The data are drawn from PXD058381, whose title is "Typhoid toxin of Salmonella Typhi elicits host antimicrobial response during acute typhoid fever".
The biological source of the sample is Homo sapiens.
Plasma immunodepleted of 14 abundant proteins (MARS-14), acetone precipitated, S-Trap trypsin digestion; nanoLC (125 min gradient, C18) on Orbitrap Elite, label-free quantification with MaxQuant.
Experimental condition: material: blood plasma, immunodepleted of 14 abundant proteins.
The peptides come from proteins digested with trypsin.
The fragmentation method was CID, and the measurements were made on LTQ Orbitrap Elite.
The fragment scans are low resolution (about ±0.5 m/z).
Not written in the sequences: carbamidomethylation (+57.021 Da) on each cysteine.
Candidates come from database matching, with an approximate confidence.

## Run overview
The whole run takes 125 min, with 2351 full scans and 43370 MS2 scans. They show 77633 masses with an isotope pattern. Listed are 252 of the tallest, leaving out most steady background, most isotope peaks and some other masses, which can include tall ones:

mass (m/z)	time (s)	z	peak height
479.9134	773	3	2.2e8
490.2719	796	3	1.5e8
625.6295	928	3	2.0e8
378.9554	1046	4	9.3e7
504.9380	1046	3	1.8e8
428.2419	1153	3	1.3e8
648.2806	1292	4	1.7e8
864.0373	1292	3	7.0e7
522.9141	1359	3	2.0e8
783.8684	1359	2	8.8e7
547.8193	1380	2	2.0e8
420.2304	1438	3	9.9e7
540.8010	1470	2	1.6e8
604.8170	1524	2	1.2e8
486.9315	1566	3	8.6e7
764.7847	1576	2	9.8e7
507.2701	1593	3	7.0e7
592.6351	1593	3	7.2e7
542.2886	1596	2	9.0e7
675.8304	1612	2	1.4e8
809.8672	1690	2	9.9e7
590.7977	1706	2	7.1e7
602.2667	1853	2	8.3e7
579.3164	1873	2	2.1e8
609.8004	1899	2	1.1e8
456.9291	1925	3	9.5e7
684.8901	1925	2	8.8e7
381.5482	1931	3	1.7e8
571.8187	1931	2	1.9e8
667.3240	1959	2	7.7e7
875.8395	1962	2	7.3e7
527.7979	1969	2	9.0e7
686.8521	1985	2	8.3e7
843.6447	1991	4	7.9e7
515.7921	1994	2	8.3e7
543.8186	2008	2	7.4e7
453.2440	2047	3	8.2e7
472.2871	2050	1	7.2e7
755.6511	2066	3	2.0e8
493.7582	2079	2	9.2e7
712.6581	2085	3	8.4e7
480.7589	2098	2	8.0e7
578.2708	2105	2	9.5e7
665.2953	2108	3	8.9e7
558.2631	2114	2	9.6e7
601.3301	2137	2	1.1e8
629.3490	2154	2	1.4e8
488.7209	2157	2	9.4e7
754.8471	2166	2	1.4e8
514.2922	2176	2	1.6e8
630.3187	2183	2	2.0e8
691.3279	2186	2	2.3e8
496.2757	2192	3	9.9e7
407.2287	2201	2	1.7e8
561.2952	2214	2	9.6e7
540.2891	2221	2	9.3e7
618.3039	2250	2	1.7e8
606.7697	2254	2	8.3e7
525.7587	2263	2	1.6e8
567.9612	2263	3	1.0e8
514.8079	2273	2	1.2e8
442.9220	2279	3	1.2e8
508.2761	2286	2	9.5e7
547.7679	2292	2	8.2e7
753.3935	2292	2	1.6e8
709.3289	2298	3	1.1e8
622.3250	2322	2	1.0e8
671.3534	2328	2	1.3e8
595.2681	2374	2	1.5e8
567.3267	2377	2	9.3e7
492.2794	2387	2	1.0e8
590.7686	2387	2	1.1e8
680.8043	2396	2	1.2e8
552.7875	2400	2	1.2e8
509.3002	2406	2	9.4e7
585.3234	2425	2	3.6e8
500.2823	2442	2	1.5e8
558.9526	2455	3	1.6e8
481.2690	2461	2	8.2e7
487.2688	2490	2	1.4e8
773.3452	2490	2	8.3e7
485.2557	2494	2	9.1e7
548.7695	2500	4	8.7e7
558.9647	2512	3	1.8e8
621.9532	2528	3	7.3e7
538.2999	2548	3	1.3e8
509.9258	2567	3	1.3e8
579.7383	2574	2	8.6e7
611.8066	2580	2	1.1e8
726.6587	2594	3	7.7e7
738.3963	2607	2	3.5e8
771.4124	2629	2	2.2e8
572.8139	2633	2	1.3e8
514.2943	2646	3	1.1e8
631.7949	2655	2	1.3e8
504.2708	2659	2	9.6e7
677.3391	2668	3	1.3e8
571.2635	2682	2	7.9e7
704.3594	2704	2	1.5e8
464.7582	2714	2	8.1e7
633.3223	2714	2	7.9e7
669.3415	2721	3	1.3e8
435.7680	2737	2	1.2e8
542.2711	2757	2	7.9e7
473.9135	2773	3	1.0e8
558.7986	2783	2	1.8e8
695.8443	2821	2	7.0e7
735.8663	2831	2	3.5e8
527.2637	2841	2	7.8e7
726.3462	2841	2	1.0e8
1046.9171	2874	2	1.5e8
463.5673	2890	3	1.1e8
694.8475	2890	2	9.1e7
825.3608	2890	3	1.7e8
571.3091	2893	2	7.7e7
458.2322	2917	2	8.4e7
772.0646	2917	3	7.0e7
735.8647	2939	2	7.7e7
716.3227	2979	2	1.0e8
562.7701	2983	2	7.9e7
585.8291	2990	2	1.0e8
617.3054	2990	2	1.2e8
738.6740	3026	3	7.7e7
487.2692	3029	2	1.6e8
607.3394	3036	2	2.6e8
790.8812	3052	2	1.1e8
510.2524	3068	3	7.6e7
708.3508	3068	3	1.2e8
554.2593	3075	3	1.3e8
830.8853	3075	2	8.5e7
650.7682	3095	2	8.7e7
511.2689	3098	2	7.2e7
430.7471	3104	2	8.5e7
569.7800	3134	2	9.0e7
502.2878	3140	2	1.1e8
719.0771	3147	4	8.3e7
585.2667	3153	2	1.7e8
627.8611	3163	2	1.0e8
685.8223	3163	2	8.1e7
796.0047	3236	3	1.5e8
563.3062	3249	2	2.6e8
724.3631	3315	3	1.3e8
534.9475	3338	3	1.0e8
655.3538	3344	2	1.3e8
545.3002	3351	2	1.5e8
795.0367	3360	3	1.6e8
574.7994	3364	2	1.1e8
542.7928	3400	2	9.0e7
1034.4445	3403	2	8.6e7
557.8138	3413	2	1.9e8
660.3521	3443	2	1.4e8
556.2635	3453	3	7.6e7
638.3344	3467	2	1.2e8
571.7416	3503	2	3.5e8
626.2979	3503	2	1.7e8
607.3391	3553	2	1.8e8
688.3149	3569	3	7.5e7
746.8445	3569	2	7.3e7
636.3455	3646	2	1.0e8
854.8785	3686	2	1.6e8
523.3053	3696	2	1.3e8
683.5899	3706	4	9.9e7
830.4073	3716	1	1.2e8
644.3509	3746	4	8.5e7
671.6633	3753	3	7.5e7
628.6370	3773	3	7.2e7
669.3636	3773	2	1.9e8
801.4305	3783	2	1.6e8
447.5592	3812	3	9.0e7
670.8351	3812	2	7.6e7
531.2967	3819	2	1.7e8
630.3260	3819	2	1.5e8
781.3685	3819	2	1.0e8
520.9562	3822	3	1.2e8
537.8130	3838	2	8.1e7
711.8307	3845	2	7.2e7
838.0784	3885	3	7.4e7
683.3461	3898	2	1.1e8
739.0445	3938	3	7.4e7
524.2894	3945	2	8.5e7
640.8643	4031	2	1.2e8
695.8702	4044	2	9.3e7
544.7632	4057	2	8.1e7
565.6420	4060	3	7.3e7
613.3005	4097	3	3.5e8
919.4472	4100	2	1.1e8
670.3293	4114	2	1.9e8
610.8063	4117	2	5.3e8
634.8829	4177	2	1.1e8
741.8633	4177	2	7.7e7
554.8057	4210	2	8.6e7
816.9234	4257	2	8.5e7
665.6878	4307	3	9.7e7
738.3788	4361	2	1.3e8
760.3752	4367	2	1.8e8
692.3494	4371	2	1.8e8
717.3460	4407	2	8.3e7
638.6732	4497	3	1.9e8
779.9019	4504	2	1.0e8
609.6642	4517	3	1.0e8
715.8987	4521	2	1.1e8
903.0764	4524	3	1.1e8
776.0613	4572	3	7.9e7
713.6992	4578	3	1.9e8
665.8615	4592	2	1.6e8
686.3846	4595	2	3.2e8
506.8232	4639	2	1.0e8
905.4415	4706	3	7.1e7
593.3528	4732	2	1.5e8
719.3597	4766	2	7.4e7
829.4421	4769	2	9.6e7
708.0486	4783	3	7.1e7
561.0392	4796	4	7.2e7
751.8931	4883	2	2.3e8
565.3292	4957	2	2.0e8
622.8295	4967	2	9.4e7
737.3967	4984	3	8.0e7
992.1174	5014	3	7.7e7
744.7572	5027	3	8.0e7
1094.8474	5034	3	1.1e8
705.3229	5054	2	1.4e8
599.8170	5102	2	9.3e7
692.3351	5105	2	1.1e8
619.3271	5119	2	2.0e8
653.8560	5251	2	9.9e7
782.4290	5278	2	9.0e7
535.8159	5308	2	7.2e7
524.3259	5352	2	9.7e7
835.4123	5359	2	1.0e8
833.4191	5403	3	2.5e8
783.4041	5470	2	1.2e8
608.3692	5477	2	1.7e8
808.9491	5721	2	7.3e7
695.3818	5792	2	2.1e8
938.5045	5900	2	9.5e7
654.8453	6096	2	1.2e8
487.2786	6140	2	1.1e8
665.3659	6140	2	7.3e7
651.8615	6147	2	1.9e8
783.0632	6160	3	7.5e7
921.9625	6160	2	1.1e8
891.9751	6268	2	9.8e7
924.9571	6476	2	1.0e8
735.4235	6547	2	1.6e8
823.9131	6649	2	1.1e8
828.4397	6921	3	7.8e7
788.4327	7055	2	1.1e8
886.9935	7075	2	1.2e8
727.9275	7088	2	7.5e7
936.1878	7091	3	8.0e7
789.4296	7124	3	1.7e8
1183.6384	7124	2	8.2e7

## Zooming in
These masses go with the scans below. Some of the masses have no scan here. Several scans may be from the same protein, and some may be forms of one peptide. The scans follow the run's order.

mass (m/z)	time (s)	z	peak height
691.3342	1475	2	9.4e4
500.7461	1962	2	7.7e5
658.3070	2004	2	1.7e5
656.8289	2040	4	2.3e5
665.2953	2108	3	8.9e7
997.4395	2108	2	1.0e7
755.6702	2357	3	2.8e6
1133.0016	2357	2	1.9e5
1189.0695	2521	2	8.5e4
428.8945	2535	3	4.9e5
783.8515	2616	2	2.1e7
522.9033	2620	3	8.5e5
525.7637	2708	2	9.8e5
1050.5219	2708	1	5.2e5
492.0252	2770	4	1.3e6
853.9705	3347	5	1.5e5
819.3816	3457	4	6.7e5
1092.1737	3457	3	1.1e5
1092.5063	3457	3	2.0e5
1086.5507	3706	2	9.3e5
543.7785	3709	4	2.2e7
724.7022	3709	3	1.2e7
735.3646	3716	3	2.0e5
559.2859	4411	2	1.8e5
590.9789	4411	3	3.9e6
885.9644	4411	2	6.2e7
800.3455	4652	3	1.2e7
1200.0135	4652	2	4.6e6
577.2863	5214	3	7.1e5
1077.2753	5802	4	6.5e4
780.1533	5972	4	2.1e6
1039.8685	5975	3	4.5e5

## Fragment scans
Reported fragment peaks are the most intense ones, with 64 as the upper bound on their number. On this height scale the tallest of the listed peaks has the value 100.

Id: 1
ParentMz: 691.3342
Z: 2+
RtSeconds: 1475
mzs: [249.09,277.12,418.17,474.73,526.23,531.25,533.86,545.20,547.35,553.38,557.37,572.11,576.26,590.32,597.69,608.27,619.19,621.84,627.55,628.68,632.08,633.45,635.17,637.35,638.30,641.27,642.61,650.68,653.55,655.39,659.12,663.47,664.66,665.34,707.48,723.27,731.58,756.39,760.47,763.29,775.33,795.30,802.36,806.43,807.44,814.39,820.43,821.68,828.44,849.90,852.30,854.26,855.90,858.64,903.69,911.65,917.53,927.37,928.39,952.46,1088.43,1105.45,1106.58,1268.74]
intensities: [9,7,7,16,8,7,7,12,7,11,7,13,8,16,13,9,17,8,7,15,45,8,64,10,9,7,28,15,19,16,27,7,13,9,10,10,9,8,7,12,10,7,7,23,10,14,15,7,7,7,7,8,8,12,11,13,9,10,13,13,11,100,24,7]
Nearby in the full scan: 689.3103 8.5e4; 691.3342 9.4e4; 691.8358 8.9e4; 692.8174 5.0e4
Annotated peaks: 590.32 = y5 | 806.43 = y7 +DT | 1105.45 = y10 +GNQ | 553.38 = y10++ | 1268.74 = y11 +Y | 635.17 = y11++ | 277.12 = b2 +IY | 576.26 = b5 +GNQ | 1088.43 = y10-NH3 | 775.33 = b7-NH3 | 249.09 = a2 | 807.44 = y7 isotope | 1106.58 = y10 isotope
Peptide: IYGNQDTS(fo)SQLK (unlikely, 20%); IYGNQDTSS(fo)QLK (unlikely, 15%); other (likely, 65%)
Source protein: Inter-alpha-trypsin inhibitor heavy chain H2 (ITIH2, P19823), if the peptide is right

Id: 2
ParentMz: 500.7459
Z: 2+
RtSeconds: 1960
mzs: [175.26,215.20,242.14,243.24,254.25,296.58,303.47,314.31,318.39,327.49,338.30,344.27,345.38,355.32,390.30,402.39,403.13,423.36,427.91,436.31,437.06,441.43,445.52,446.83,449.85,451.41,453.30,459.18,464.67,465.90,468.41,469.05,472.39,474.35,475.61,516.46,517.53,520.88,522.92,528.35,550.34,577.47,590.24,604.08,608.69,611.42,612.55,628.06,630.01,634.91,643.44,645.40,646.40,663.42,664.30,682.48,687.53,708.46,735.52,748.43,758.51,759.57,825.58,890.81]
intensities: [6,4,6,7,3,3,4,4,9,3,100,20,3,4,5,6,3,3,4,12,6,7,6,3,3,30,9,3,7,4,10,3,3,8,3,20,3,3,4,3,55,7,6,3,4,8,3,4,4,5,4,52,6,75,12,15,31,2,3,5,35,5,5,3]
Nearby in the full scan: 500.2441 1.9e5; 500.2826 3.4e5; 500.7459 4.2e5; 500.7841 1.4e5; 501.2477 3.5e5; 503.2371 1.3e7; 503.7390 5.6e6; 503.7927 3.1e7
Annotated peaks: 175.26 = y1 +R | 338.30 = y2 +Y | 453.30 = y3 +D | 550.34 = y4 +P | 687.53 = y5 +H | 344.27 = y5++ | 215.20 = b2 +(fo)-VS | 314.31 = b3 +V | 451.41 = b4 +H | 663.42 = b6 +PD | 436.31 = y3-NH3 | 645.40 = b6-H2O | 423.36 = a4 | 646.40 = b6-H2O isotope | 664.30 = b6 isotope
Peptide: (fo)-VSVHPDYR (probable, 90%)
Source protein: Complement C1r subcomponent (C1R, P00736)

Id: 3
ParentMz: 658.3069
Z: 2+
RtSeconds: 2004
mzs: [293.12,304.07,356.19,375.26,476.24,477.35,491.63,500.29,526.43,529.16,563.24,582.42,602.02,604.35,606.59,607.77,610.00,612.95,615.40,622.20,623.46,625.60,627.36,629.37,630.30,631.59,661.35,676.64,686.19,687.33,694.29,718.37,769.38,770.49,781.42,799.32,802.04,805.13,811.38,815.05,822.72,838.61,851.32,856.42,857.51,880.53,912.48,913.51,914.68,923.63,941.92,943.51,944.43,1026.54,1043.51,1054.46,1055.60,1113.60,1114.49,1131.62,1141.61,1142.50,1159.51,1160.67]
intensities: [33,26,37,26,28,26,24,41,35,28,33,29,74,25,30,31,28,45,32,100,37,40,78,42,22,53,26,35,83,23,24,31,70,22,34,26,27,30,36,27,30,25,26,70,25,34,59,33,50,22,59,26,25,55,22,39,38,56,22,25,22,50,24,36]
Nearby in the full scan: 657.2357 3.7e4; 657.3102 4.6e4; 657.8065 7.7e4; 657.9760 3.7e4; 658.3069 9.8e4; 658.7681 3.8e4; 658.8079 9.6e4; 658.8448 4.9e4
Annotated peaks: 375.26 = y3 +LSR | 622.20 = y5 +SC | 769.38 = y6 +F | 856.42 = y7 +S | 943.51 = y8 +S | 1131.62 = y10 +ST | 694.29 = b6 | 781.42 = b7 +S | 1054.46 = b9 +CL | 1141.61 = b10 +S | 604.35 = y5-H2O | 356.19 = b3-NH3 | 529.16 = b5-H2O | 770.49 = y6 isotope | 857.51 = y7 isotope
Peptide: (fo)-RSTSSFSCLSR (likely, 80%); RS(fo)TSSFSCLSR (unlikely, 5%); other (unlikely, 15%)
Source protein: Keratin, type II cytoskeletal 2 epidermal (KRT2, P35908) (or a close relative), a common contaminant

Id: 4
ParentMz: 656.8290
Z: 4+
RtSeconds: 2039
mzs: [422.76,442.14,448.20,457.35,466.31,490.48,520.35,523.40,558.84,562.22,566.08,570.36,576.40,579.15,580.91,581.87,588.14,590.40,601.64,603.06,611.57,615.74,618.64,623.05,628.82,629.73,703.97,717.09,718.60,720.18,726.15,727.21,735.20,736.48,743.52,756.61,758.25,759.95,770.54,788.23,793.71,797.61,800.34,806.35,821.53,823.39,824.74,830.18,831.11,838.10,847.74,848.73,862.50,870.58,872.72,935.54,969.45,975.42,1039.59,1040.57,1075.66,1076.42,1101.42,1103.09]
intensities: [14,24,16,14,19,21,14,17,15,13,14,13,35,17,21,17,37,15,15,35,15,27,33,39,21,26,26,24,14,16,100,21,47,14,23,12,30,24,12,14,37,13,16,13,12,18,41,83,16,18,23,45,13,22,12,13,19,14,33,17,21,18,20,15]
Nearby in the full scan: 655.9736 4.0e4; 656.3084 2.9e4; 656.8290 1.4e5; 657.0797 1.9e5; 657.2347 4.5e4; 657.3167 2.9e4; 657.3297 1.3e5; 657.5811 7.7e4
Annotated peaks: 576.40 = y5 | 736.48 = y6 +C | 823.39 = y7 +S | 1039.59 = y9 +SE | 726.15 = y13++ | 830.18 = y22+++ | 588.14 = b10++ | 793.71 = b14++ | 806.35 = y7-NH3 | 735.20 = b20+++ or b13-H2O++ | 1040.57 = y9 isotope
Peptide: HPLKPDNQPFPQSVSESCPGKFK (confident, 99%)
Source protein: Histidine-rich glycoprotein (HRG, P04196)

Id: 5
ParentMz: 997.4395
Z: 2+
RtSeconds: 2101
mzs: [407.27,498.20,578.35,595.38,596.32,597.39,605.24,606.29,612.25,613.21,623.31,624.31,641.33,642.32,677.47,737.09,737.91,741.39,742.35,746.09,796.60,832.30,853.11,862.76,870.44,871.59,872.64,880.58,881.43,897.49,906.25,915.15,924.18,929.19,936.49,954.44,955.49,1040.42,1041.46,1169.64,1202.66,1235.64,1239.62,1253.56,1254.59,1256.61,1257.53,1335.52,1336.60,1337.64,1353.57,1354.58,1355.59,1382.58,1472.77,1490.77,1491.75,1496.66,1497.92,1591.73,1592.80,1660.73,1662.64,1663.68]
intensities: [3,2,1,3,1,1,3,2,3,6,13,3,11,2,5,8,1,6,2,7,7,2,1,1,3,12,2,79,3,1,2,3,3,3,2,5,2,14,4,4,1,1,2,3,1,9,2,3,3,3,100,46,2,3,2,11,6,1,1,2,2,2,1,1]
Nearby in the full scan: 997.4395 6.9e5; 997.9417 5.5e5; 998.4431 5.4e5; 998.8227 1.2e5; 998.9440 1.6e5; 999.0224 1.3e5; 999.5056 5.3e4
Annotated peaks: 498.20 = y3 +YCR | 612.25 = y4 +N | 741.39 = y5 +E | 870.44 = y6 +E | 1040.42 = y8 +GL | 1169.64 = y9 +E | 1256.61 = y10 +S | 1353.57 = y11 +P | 677.47 = y11++ | 1490.77 = y12 +H | 1591.73 = y13 +T | 796.60 = y13++ | 880.58 = y15++ +PA | 641.33 = b6 | 954.44 = b9 +PSE | 1253.56 = b12 +GLE | 1382.58 = b13 +E | 1496.66 = b14 +N | 595.38 = y4-NH3 | 1335.52 = y11-H2O | 1336.60 = y11-NH3 | 871.59 = y15-H2O++ | 623.31 = b6-H2O | 936.49 = b9-H2O | 613.21 = a6 | 596.32 = y4-NH3 isotope | 642.32 = b6 isotope | 742.35 = y5 isotope | 955.49 = b9 isotope | 1041.46 = y8 isotope | 1254.59 = b12 isotope | 1257.53 = y10 isotope | 1337.64 = y11-NH3 isotope | 1354.58 = y11 isotope | 1491.75 = y12 isotope | 1592.80 = y13 isotope
Peptide: FSPATHPSEGLEENYCR (confident, 99%)
Source protein: Plasminogen (PLG, P00747)

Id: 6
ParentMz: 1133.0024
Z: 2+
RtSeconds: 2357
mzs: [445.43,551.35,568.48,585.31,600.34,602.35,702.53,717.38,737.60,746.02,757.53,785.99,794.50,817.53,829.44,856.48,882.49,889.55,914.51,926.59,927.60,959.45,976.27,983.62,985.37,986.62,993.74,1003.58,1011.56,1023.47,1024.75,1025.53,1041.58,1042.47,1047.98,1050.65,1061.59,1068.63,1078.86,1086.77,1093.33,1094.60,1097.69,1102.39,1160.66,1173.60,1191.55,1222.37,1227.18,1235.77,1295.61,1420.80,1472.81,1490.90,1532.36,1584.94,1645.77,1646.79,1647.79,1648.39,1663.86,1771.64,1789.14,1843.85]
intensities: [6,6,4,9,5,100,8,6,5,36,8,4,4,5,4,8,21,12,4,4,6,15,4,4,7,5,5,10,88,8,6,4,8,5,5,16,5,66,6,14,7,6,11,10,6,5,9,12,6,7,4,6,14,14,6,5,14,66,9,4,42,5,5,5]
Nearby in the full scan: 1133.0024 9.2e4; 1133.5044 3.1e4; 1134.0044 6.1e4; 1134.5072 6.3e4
Annotated peaks: 602.35 = y5 | 717.38 = y6 +D | 702.53 = y13++ | 1490.90 = y14 +S | 746.02 = y14++ | 1011.56 = y19++ | 1222.37 = b12 | 1663.86 = b16 | 856.48 = y7-NH3 | 1173.60 = y10-NH3 | 1472.81 = y14-H2O | 757.53 = b7-H2O | 959.45 = b10-NH3 | 1646.79 = b16-NH3 | 585.31 = b5-H2O or y5-NH3 | 1645.77 = b16-H2O or y16-NH3 | 1647.79 = b16-NH3 isotope
Peptide: QDACQGDSGGVFAVRDPNTDR (probable, 90%)
Source protein: Complement C1r subcomponent (C1R, P00736)

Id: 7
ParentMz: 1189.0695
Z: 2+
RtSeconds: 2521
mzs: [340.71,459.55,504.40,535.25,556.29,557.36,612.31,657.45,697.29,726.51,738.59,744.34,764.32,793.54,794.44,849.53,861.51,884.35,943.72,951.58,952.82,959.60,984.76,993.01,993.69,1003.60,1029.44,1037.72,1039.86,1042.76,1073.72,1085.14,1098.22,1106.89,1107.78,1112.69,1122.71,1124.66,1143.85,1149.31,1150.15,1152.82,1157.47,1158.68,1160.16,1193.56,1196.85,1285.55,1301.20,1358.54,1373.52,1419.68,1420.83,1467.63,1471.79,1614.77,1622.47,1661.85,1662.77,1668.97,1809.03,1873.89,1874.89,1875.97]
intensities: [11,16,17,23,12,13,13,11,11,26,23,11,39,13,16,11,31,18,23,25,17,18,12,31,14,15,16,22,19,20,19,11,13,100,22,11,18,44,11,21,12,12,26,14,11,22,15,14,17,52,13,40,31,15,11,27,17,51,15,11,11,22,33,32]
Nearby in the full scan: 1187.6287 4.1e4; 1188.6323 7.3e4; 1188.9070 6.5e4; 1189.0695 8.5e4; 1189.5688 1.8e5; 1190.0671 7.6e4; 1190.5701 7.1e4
Annotated peaks: none made
Peptide: no reliable match

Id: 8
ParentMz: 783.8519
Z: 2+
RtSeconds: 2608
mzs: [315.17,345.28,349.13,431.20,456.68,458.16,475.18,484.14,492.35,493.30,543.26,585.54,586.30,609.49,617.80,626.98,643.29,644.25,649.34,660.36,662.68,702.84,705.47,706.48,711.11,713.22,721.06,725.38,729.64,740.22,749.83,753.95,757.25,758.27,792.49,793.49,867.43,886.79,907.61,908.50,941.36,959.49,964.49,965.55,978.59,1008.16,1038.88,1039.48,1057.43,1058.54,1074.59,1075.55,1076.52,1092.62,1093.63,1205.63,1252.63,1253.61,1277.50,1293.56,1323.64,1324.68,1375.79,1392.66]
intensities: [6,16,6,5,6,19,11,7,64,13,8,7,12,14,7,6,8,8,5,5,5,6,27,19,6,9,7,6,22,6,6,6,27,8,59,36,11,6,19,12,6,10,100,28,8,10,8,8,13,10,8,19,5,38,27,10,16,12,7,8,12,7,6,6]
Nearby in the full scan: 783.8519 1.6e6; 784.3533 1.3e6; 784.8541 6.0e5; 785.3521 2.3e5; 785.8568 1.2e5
Annotated peaks: 345.28 = y3 +AVR | 492.35 = y4 +F | 705.47 = y7 +GGV | 792.49 = y8 +S | 907.61 = y9 +D | 964.49 = y10 +G | 1092.62 = y11 +Q | 1252.63 = y12 +C | 626.98 = y12++ | 1323.64 = y13 +A | 315.17 = b3 +QDA | 475.18 = b4 +C | 660.36 = b6 +QG | 1293.56 = b13 | 1392.66 = b14 +V | 1074.59 = y11-H2O | 617.80 = y12-H2O++ | 458.16 = b4-NH3 | 586.30 = b5-NH3 | 643.29 = b6-NH3 | 757.25 = b7-H2O | 1057.43 = b11-H2O | 1075.55 = b11 or y11-NH3 | 493.30 = y4 isotope | 793.49 = y8 isotope | 908.50 = y9 isotope | 965.55 = y10 isotope | 1058.54 = b11-H2O isotope | 1093.63 = y11 isotope | 1253.61 = y12 isotope | 1324.68 = y13 isotope
Peptide: QDACQGDSGGVFAVR (confident, 99%)
Source protein: Complement C1r subcomponent (C1R, P00736)

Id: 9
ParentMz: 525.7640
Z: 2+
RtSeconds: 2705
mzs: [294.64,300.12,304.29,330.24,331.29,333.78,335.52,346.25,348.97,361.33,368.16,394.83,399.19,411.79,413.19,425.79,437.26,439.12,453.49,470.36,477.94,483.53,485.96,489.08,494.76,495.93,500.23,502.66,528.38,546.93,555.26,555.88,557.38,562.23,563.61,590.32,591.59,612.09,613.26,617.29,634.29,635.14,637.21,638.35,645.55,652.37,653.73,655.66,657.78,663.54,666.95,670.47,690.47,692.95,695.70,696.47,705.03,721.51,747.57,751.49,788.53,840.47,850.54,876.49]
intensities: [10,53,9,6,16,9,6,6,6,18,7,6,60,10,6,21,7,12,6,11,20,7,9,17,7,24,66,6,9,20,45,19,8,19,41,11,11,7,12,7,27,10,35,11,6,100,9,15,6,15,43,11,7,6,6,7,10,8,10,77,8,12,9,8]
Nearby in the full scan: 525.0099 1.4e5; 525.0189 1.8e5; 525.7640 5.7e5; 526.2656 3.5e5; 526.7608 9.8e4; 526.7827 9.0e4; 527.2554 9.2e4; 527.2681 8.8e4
Annotated peaks: 304.29 = y2 +ER | 361.33 = y3 +G | 489.08 = y4 +Q | 652.37 = y5 +Y | 751.49 = y6 +V | 850.54 = y7 +V | 425.79 = y7++ | 300.12 = b3 +(fo)-ATV | 399.19 = b4 +V | 562.23 = b5 +Y | 690.47 = b6 +Q | 876.49 = b8 +GE | 634.29 = y5-H2O | 635.14 = y5-H2O isotope
Peptide: (fo)-ATVVYQGER (probable, 90%)
Source protein: Beta-2-glycoprotein 1 (APOH, P02749)

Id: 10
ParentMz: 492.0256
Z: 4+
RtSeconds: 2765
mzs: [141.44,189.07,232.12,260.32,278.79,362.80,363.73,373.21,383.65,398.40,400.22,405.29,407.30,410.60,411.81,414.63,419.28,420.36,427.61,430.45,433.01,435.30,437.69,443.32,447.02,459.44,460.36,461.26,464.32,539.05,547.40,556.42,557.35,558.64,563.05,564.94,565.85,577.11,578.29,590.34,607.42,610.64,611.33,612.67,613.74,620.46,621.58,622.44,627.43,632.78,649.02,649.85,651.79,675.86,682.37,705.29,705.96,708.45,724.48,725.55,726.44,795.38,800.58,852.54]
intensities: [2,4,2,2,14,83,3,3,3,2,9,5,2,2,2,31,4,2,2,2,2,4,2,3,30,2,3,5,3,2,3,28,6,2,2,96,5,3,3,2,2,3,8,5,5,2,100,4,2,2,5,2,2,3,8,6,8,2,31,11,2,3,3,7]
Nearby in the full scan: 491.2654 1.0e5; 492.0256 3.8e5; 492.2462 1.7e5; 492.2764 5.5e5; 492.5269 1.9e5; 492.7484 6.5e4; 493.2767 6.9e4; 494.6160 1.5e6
Annotated peaks: 556.42 = y5 | 278.79 = y5++ | 627.43 = y6 +A | 724.48 = y7 +P | 362.80 = y7++ | 443.32 = b5 | 564.94 = b11++ | 621.58 = b12++ +I | 414.63 = b12+++ | 447.02 = b13+++ +P | 557.35 = y5 isotope | 725.55 = y7 isotope
Peptide: AN(deam)AGKPKDPTFIPAPIQAK (possible, 50%); other (possible, 50%)
Source protein: Angiotensinogen (AGT, P01019), if the peptide is right

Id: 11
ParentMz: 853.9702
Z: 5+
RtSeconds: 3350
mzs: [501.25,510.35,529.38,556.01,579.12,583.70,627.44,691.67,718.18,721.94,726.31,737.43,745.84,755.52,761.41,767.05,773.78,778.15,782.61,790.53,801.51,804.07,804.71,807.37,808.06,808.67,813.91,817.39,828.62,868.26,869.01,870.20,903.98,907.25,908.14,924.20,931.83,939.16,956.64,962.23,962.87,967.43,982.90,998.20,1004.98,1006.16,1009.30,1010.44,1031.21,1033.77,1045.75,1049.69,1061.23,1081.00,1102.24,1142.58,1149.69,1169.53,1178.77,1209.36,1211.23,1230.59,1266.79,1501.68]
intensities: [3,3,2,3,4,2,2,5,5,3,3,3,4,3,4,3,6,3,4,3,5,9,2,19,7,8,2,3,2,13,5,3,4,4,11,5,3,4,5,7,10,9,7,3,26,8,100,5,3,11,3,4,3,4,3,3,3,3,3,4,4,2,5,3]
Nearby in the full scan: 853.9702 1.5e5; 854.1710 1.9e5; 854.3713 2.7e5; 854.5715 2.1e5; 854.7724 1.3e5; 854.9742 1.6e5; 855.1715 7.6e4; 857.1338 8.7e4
Annotated peaks: 529.38 = y4 | 1009.30 = y8 | 1169.53 = y9 +C | 868.26 = y14++ | 807.37 = b8-H2O | 1010.44 = y8 isotope
Peptide: FSPATHPSEGLEENYCRNPDN(deam)DPQGPWCYTTDPEKR (possible, 40%); FSPATHPSEGLEEN(deam)YCRNPDNDPQGPWCYTTDPEKR (unlikely, 15%); FSPATHPSEGLEENYCRN(deam)PDNDPQGPWCYTTDPEKR (unlikely, 15%); FSPATHPSEGLEENYCRNPDNDPQ(deam)GPWCYTTDPEKR (unlikely, 10%); other (unlikely, 20%)
Source protein: Plasminogen (PLG, P00747), if the peptide is right

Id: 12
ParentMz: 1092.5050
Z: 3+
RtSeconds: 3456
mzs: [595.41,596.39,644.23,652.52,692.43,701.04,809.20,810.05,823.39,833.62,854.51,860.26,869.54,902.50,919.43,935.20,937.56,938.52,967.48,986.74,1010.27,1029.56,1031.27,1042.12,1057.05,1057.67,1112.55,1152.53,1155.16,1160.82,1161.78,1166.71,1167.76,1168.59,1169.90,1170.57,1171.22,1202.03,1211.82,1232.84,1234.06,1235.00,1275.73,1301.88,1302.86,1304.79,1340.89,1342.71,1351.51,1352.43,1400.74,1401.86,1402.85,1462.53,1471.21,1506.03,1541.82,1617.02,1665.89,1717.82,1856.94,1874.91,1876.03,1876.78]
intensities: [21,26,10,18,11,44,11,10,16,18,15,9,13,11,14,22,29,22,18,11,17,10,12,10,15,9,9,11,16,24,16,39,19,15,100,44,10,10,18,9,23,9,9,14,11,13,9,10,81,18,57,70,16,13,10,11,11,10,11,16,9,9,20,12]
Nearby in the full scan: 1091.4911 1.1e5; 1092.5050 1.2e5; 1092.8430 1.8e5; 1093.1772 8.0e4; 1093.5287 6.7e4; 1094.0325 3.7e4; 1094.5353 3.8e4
Annotated peaks: 596.39 = y4 | 854.51 = y6 +EE | 967.48 = y7 +L | 1166.71 = y9 +AQ | 1400.74 = y11 +PH | 701.04 = y11++ | 809.20 = y13++ +SE | 1717.82 = y14 +T | 1057.05 = y17++ +FTF | 1169.90 = y19++ +PQ(deam) | 1234.06 = y20++ +K | 823.39 = y20+++ | 1351.51 = y22++ +PH | 1401.86 = y23++ +T | 935.20 = y23+++ | 937.56 = b8 | 1876.03 = b16 | 1155.16 = b20++ | 1211.82 = b21++ +L | 1340.89 = b23++ +EE | 1471.21 = b25++ +NF | 1167.76 = y9 isotope
Peptide: WSAETPHKPQ(deam)FTFTSEPHAQLEENFCR (probable, 90%)
Source protein: Hepatocyte growth factor-like protein (MST1, P26927)

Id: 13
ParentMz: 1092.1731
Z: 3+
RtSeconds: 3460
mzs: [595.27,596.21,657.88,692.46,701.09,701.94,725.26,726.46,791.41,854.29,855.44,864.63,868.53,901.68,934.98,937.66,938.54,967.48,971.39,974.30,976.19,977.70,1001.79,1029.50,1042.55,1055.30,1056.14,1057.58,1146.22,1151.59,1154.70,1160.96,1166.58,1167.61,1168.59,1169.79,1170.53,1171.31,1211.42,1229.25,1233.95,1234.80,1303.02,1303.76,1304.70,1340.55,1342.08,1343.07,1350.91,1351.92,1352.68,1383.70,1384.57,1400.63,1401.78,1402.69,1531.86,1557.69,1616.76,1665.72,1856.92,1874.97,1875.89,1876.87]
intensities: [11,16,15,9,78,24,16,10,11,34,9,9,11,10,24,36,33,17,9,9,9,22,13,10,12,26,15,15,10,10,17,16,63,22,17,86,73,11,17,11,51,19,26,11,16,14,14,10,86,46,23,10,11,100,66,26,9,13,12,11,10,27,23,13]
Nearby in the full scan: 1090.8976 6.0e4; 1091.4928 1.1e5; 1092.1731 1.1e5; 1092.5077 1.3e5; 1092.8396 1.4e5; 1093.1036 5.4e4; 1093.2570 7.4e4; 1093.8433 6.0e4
Compared with scan 12, the neutral mass is about 1.00 Da lighter. The peaks in common include scan 12's y4, y6, y7, y9, y11, y11++, y19++ and y20++.
Annotated peaks: 596.21 = y4 | 725.26 = y5 +E | 854.29 = y6 +E | 967.48 = y7 +L | 1166.58 = y9 +AQ | 1303.76 = y10 +H | 1400.63 = y11 +P | 701.09 = y11++ | 1616.76 = y13 +SE | 1169.79 = y19++ | 1233.95 = y20++ +K | 1350.91 = y22++ +PH | 1557.69 = b13 | 1874.97 = b16 +TSE | 1055.30 = b18++ +PH | 1154.70 = b20++ +AQ | 1211.42 = b21++ +L | 1340.55 = b23++ +EE | 1383.70 = y11-NH3 | 791.41 = b7-H2O | 864.63 = b15-H2O++ | 1856.92 = b16-H2O | 937.66 = b8 or b16++ | 977.70 = b17-H2O++ or y24+++ | 726.46 = y5 isotope | 855.44 = y6 isotope | 1167.61 = y9 isotope | 1401.78 = y11 isotope | 1875.89 = b16 isotope
Peptide: WSAETPHKPQFTFTSEPHAQLEENFCR (probable, 90%)
Source protein: Hepatocyte growth factor-like protein (MST1, P26927)

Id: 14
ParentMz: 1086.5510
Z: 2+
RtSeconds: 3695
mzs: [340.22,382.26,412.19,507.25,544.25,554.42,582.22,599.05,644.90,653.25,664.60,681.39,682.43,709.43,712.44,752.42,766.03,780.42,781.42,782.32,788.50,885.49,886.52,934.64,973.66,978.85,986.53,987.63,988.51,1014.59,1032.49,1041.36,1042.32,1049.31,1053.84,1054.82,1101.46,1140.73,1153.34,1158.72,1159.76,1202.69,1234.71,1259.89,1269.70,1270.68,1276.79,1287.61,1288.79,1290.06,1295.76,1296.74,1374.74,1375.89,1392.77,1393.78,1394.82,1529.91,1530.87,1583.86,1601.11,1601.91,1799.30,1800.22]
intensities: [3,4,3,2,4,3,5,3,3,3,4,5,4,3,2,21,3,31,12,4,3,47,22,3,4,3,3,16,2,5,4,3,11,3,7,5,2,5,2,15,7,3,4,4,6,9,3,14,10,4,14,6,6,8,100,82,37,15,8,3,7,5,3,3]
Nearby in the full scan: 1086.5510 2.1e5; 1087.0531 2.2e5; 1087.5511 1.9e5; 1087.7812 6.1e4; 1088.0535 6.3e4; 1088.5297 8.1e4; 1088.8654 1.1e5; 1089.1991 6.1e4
Annotated peaks: 788.50 = y6 | 885.49 = y7 +P | 1158.72 = y9 +SW | 1295.76 = y10 +H | 1392.77 = y11 +P | 1529.91 = y12 +H | 987.63 = y17++ | 780.42 = b8 | 1014.59 = b10 +PH | 1101.46 = b11 +S | 1287.61 = b12 +W | 1140.73 = y9-H2O | 1374.74 = y11-H2O | 1375.89 = y11-NH3 | 1583.86 = y13-NH3 | 554.42 = b6-H2O | 1269.70 = b12-H2O | 1270.68 = b12-NH3 | 544.25 = a6 | 752.42 = a8 | 986.53 = a10 | 781.42 = b8 isotope | 886.52 = y7 isotope | 1159.76 = y9 isotope | 1288.79 = b12 isotope | 1296.74 = y10 isotope | 1393.78 = y11 isotope | 1530.87 = y12 isotope
Peptide: VVGGCVAHPHSWPWQVSLR (confident, 99%)
Source protein: Plasminogen (PLG, P00747)

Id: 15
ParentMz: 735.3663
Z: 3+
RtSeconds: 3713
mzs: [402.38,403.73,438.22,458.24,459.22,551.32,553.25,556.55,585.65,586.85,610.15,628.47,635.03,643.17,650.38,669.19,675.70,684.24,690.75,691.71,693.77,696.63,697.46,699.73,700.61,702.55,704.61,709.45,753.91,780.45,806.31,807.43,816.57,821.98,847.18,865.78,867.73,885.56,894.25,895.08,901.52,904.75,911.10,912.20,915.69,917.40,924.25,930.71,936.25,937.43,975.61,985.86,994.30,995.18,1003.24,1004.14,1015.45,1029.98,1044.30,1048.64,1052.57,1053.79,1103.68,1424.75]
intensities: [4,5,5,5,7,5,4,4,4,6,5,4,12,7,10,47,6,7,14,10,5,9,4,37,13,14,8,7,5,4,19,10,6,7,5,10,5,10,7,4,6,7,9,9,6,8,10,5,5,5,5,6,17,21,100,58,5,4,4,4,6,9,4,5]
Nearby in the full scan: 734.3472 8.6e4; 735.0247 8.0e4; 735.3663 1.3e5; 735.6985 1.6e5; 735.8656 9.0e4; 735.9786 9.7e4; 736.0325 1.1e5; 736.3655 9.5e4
Compared with scan 14, this peptide measures about 31.99 Da heavier. Recurring here: that scan's b8. Moved by the same mass, divided by the ion's charge: that scan's y7 to 917.40, y11 to 1424.75, y17++ to 1003.24.
Annotated peaks: 917.40 = y7 | 1103.68 = y8 +W | 1424.75 = y11 +PHS | 650.38 = y16+++ | 1003.24 = y17++ +G | 669.19 = y17+++ | 702.55 = y18+++ +V | 780.45 = b8 | 551.32 = b11++ +PHS | 865.78 = b15++ | 915.69 = b16++ +V | 1015.45 = b18++ +SL
Peptide: VVGGCVAHPHSWPW(diox)QVSLR (likely, 65%); VVGGCVAHPHSW(diox)PWQVSLR (unlikely, 20%); other (unlikely, 15%)
Source protein: Plasminogen (PLG, P00747)

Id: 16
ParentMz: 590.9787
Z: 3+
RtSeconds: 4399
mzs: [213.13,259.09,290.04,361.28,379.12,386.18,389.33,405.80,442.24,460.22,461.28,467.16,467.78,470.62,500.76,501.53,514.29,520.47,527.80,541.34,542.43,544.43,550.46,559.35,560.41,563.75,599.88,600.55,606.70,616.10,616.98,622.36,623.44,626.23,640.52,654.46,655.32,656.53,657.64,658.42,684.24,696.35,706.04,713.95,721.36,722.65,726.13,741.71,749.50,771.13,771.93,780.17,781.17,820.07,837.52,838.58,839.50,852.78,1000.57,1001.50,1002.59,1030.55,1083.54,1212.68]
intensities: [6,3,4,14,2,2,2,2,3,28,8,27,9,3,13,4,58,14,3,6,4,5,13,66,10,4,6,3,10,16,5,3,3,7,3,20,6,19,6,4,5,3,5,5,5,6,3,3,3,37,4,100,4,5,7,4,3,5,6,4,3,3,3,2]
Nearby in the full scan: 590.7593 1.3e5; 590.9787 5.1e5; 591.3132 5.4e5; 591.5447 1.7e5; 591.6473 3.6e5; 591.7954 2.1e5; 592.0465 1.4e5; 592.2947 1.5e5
Annotated peaks: 361.28 = y3 +ADR | 460.22 = y4 +V | 559.35 = y5 +V | 467.16 = y8++ +PNY | 616.10 = y11++ +LPS | 780.17 = y14++ +PAC | 213.13 = b2 +VI | 654.46 = b6 | 1212.68 = b11 | 656.53 = b12++ +V | 706.04 = b13++ +V | 550.46 = y10-H2O++ | 771.13 = y14-H2O++ | 606.70 = b11++ or y11-H2O++ | 461.28 = y4 isotope | 560.41 = y5 isotope | 655.32 = b6 isotope
Peptide: VIPACLPSPNYVVADR (confident, 99%)
Source protein: Plasminogen (PLG, P00747)

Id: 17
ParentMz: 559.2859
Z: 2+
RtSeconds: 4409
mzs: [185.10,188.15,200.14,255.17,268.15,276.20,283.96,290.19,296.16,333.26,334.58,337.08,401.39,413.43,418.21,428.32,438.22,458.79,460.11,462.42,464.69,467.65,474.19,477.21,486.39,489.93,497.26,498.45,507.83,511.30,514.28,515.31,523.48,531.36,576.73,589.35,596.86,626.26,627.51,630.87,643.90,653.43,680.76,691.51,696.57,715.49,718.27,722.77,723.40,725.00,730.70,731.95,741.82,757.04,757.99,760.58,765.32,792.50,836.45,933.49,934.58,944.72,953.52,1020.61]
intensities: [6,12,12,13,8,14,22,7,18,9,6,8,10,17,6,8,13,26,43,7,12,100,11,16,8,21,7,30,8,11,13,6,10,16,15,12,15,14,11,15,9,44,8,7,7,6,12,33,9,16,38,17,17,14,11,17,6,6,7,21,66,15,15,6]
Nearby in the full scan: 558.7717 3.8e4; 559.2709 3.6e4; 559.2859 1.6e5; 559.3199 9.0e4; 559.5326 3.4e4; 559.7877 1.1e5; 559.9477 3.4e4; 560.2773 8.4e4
Annotated peaks: 290.19 = y2 +DR | 460.11 = y4 +VA | 836.45 = y7 +NYV | 933.49 = y8 +P | 467.65 = y8++ | 1020.61 = y9 +S | 185.10 = b2 +PS
Peptide: PSPNYVVADR (confident, 99%)
Source protein: Plasminogen (PLG, P00747)

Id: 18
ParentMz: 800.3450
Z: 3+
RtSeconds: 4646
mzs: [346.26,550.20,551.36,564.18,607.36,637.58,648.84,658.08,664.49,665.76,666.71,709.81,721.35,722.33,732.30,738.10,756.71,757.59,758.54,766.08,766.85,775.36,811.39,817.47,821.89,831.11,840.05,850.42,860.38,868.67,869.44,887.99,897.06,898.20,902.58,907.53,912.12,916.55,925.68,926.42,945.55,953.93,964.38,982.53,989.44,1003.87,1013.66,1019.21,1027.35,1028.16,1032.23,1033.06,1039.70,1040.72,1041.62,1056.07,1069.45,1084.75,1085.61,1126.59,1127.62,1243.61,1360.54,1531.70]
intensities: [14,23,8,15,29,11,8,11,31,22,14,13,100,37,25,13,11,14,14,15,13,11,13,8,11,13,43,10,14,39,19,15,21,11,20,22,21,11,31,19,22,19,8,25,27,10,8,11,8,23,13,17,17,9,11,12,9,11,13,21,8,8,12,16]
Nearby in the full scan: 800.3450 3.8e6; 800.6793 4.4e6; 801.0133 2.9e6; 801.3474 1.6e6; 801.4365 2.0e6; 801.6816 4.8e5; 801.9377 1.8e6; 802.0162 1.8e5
Annotated peaks: 346.26 = y4 | 550.20 = y6 +GF | 607.36 = y7 +G | 664.49 = y8 +G | 721.35 = y9 +G | 1039.70 = y13 | 912.12 = y22++ | 811.39 = b10 | 1069.45 = b14 | 1360.54 = b17 +GFS | 840.05 = b21++ | 897.06 = b23++ +GG | 953.93 = b25++ +GG | 1056.07 = b27++ +FG | 1084.75 = b28++ +G | 831.11 = b21-H2O++ | 887.99 = b23-H2O++ | 916.55 = b24-H2O++ | 564.18 = b15++ or y14++ | 637.58 = y15++ or b16++ | 738.10 = y18++ or b19++ | 757.59 = b20-H2O++ or y19-H2O++ | 850.42 = b11-H2O or y10-H2O | 907.53 = b12-H2O or y11-H2O | 925.68 = y11 or b24++ | 982.53 = y12 or b13 | 1126.59 = y14 or b15 | 1531.70 = b20 or y19 | 551.36 = y6 isotope | 722.33 = y9 isotope | 1040.72 = y13 isotope
Peptide: GGGFGGGSSFGGGSGFSGGGFGGGGFGGGR (confident, 99%)
Source protein: Keratin, type II cytoskeletal 2 epidermal (KRT2, P35908) (or a close relative), a common contaminant

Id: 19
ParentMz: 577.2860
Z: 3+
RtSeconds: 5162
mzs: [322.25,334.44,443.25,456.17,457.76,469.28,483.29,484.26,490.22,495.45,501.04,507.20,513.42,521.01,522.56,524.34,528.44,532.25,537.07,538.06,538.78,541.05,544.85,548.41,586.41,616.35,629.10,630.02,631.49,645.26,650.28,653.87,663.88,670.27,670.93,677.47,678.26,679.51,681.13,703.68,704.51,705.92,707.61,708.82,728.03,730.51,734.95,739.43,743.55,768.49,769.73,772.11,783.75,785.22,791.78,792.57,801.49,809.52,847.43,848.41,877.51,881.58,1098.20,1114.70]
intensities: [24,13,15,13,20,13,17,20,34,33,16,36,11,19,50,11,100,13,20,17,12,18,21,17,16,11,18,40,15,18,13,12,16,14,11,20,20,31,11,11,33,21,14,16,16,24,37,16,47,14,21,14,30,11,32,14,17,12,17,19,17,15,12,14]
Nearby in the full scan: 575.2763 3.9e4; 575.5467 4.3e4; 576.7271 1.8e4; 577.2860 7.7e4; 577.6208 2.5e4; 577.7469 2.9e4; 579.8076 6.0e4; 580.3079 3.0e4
Annotated peaks: 629.10 = y5 | 586.41 = y9++ | 630.02 = y10++ +S | 679.51 = y11++ +V | 791.78 = y13++ +PQ | 528.44 = y13+++ | 541.05 = b5-H2O | 670.27 = b11++ or y11-H2O++ | 743.55 = y12++ or b12++
Peptide: FPQVSM(ox)FFTHTFPK (confident, 99%)
Source protein: Histidine-rich glycoprotein (HRG, P04196)

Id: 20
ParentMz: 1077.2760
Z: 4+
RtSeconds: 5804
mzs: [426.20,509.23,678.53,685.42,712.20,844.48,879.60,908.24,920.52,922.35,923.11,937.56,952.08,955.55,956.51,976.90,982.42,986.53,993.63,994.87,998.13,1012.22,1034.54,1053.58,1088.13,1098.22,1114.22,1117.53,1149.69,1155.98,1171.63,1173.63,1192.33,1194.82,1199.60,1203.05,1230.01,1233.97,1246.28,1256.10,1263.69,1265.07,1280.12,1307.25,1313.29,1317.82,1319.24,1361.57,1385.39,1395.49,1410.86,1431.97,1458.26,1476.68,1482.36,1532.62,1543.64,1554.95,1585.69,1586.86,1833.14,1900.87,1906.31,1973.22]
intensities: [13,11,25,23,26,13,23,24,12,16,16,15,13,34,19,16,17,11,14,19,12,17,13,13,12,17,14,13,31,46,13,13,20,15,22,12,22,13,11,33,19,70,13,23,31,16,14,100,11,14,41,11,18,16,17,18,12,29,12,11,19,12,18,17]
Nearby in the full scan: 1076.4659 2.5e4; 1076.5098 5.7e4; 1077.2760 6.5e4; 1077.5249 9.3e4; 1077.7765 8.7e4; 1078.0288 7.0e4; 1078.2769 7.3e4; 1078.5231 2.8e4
Annotated peaks: 678.53 = y6 | 1053.58 = y9 +SCK | 1317.82 = y11 +TY | 922.35 = y16++ | 986.53 = y17++ +E | 1192.33 = y20++ +TFY | 1256.10 = y21++ +K | 1361.57 = y23++ +PL | 908.24 = y23+++ | 1410.86 = y24++ +V | 1155.98 = y30+++ | 1265.07 = y33+++ +PDD | 955.55 = b8 | 1199.60 = b10 +PF | 1585.69 = b14 | 937.56 = b8-H2O | 1034.54 = b9-H2O | 1171.63 = a10 | 956.51 = b8 isotope | 1586.86 = b14 isotope
Peptide: (fo)-TCPKPDDLPFSTVVPLKTFYEPGEEITYSCKPGYVSR (possible, 60%); TCPK(fo)PDDLPFSTVVPLKTFYEPGEEITYSCKPGYVSR (unlikely, 10%); other (unlikely, 30%)
Source protein: Beta-2-glycoprotein 1 (APOH, P02749), if the peptide is right

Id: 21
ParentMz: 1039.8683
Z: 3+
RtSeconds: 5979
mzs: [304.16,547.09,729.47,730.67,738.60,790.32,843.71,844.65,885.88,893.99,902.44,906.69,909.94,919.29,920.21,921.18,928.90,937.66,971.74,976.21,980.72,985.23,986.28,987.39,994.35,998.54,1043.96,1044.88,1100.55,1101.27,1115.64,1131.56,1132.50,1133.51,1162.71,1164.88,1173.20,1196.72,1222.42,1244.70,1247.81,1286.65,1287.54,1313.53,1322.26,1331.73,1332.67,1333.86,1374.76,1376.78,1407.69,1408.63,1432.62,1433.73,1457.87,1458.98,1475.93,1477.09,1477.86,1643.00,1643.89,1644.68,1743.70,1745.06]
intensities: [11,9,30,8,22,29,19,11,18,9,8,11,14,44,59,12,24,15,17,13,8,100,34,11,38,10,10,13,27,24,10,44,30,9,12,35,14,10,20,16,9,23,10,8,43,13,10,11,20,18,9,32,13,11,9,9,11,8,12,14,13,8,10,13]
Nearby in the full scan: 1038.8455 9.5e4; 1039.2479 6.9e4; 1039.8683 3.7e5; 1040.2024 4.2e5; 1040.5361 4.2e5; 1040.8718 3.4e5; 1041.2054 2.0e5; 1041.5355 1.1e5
Annotated peaks: 304.16 = y2 +ER | 790.32 = y7 | 919.29 = y8 +E | 1131.56 = y10 +VI | 1244.70 = y11 +L | 1331.73 = y12 +S | 1432.62 = y13 +T | 1643.00 = y15 +PL | 1115.64 = y20++ | 1173.20 = y21++ +D | 1162.71 = b10 | 1374.76 = b12 +IV | 1475.93 = b13 +T | 738.60 = b13++ | 843.71 = b15++ +PL | 893.99 = b16++ +T | 937.66 = b17++ +S | 994.35 = b18++ +L | 1043.96 = b19++ +V | 1100.55 = b20++ +I | 1164.88 = b21++ +E | 1286.65 = b23++ +NE | 1407.69 = b26++ +AGD | 902.44 = y8-NH3 | 1457.87 = b13-H2O | 985.23 = b18-H2O++ | 1132.50 = y10 isotope | 1332.67 = y12 isotope | 1433.73 = y13 isotope | 1477.09 = b13 isotope | 1643.89 = y15 isotope
Peptide: SILQMSLDHHIVTPLTSLVIENEAGDER (confident, 99%)
Source protein: Inter-alpha-trypsin inhibitor heavy chain H2 (ITIH2, P19823)

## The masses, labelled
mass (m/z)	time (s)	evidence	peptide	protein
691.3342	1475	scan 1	IYGNQDTS(fo)SQLK (only a guess)	ITIH2, if the peptide is right
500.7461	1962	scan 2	(fo)-VSVHPDYR	C1R
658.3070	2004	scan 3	(fo)-RSTSSFSCLSR (site uncertain)	KRT2 (or a close relative), a contaminant
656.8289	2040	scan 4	HPLKPDNQPFPQSVSESCPGKFK	HRG
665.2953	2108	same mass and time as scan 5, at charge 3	FSPATHPSEGLEENYCR	PLG
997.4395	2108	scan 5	FSPATHPSEGLEENYCR	PLG
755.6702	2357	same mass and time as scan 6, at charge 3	QDACQGDSGGVFAVRDPNTDR	C1R
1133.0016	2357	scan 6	QDACQGDSGGVFAVRDPNTDR	C1R
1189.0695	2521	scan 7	no label	-
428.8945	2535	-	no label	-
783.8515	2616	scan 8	QDACQGDSGGVFAVR	C1R
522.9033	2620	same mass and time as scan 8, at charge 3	QDACQGDSGGVFAVR	C1R
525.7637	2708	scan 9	(fo)-ATVVYQGER	APOH
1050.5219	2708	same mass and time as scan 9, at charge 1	(fo)-ATVVYQGER	APOH
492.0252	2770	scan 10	AN(deam)AGKPKDPTFIPAPIQAK (only a guess)	AGT, if the peptide is right
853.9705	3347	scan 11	FSPATHPSEGLEENYCRNPDN(deam)DPQGPWCYTTDPEKR (only a guess)	PLG, if the peptide is right
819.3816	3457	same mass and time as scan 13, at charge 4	WSAETPHKPQFTFTSEPHAQLEENFCR	MST1
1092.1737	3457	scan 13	WSAETPHKPQFTFTSEPHAQLEENFCR	MST1
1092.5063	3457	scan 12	WSAETPHKPQ(deam)FTFTSEPHAQLEENFCR	MST1
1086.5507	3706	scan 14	VVGGCVAHPHSWPWQVSLR	PLG
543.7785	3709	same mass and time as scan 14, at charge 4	VVGGCVAHPHSWPWQVSLR	PLG
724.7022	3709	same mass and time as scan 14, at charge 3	VVGGCVAHPHSWPWQVSLR	PLG
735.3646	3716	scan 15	VVGGCVAHPHSWPW(diox)QVSLR (site uncertain)	PLG
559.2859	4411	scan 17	PSPNYVVADR	PLG
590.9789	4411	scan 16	VIPACLPSPNYVVADR	PLG
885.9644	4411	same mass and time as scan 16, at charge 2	VIPACLPSPNYVVADR	PLG
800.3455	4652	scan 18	GGGFGGGSSFGGGSGFSGGGFGGGGFGGGR	KRT2 (or a close relative), a contaminant
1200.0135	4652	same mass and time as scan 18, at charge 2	GGGFGGGSSFGGGSGFSGGGFGGGGFGGGR	KRT2 (or a close relative), a contaminant
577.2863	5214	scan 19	FPQVSM(ox)FFTHTFPK	HRG
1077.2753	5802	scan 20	(fo)-TCPKPDDLPFSTVVPLKTFYEPGEEITYSCKPGYVSR (uncertain)	APOH, if the peptide is right
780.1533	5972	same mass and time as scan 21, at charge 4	SILQMSLDHHIVTPLTSLVIENEAGDER	ITIH2
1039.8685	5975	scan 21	SILQMSLDHHIVTPLTSLVIENEAGDER	ITIH2

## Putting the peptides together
- Scans 2, 6 and 8: 3 peptides of Complement C1r subcomponent (C1R, P00736). These scans cover residues 540-547 and 647-667 of its 705 residues.
- Scans 3 and 18: 2 peptides of Keratin, type II cytoskeletal 2 epidermal (KRT2, P35908), a common contaminant. These scans cover residues 35-45 and 93-122 of its 639 residues.
- Scans 4 and 19: 2 peptides of Histidine-rich glycoprotein (HRG, P04196). These scans cover residues 487-509 and 512-525 of its 525 residues.
- Scans 5, 14, 15, 16 and 17: 4 peptides of Plasminogen (PLG, P00747). These scans cover residues 137-153, 581-599 and 681-696 of its 810 residues. Scan 11 may belong here too.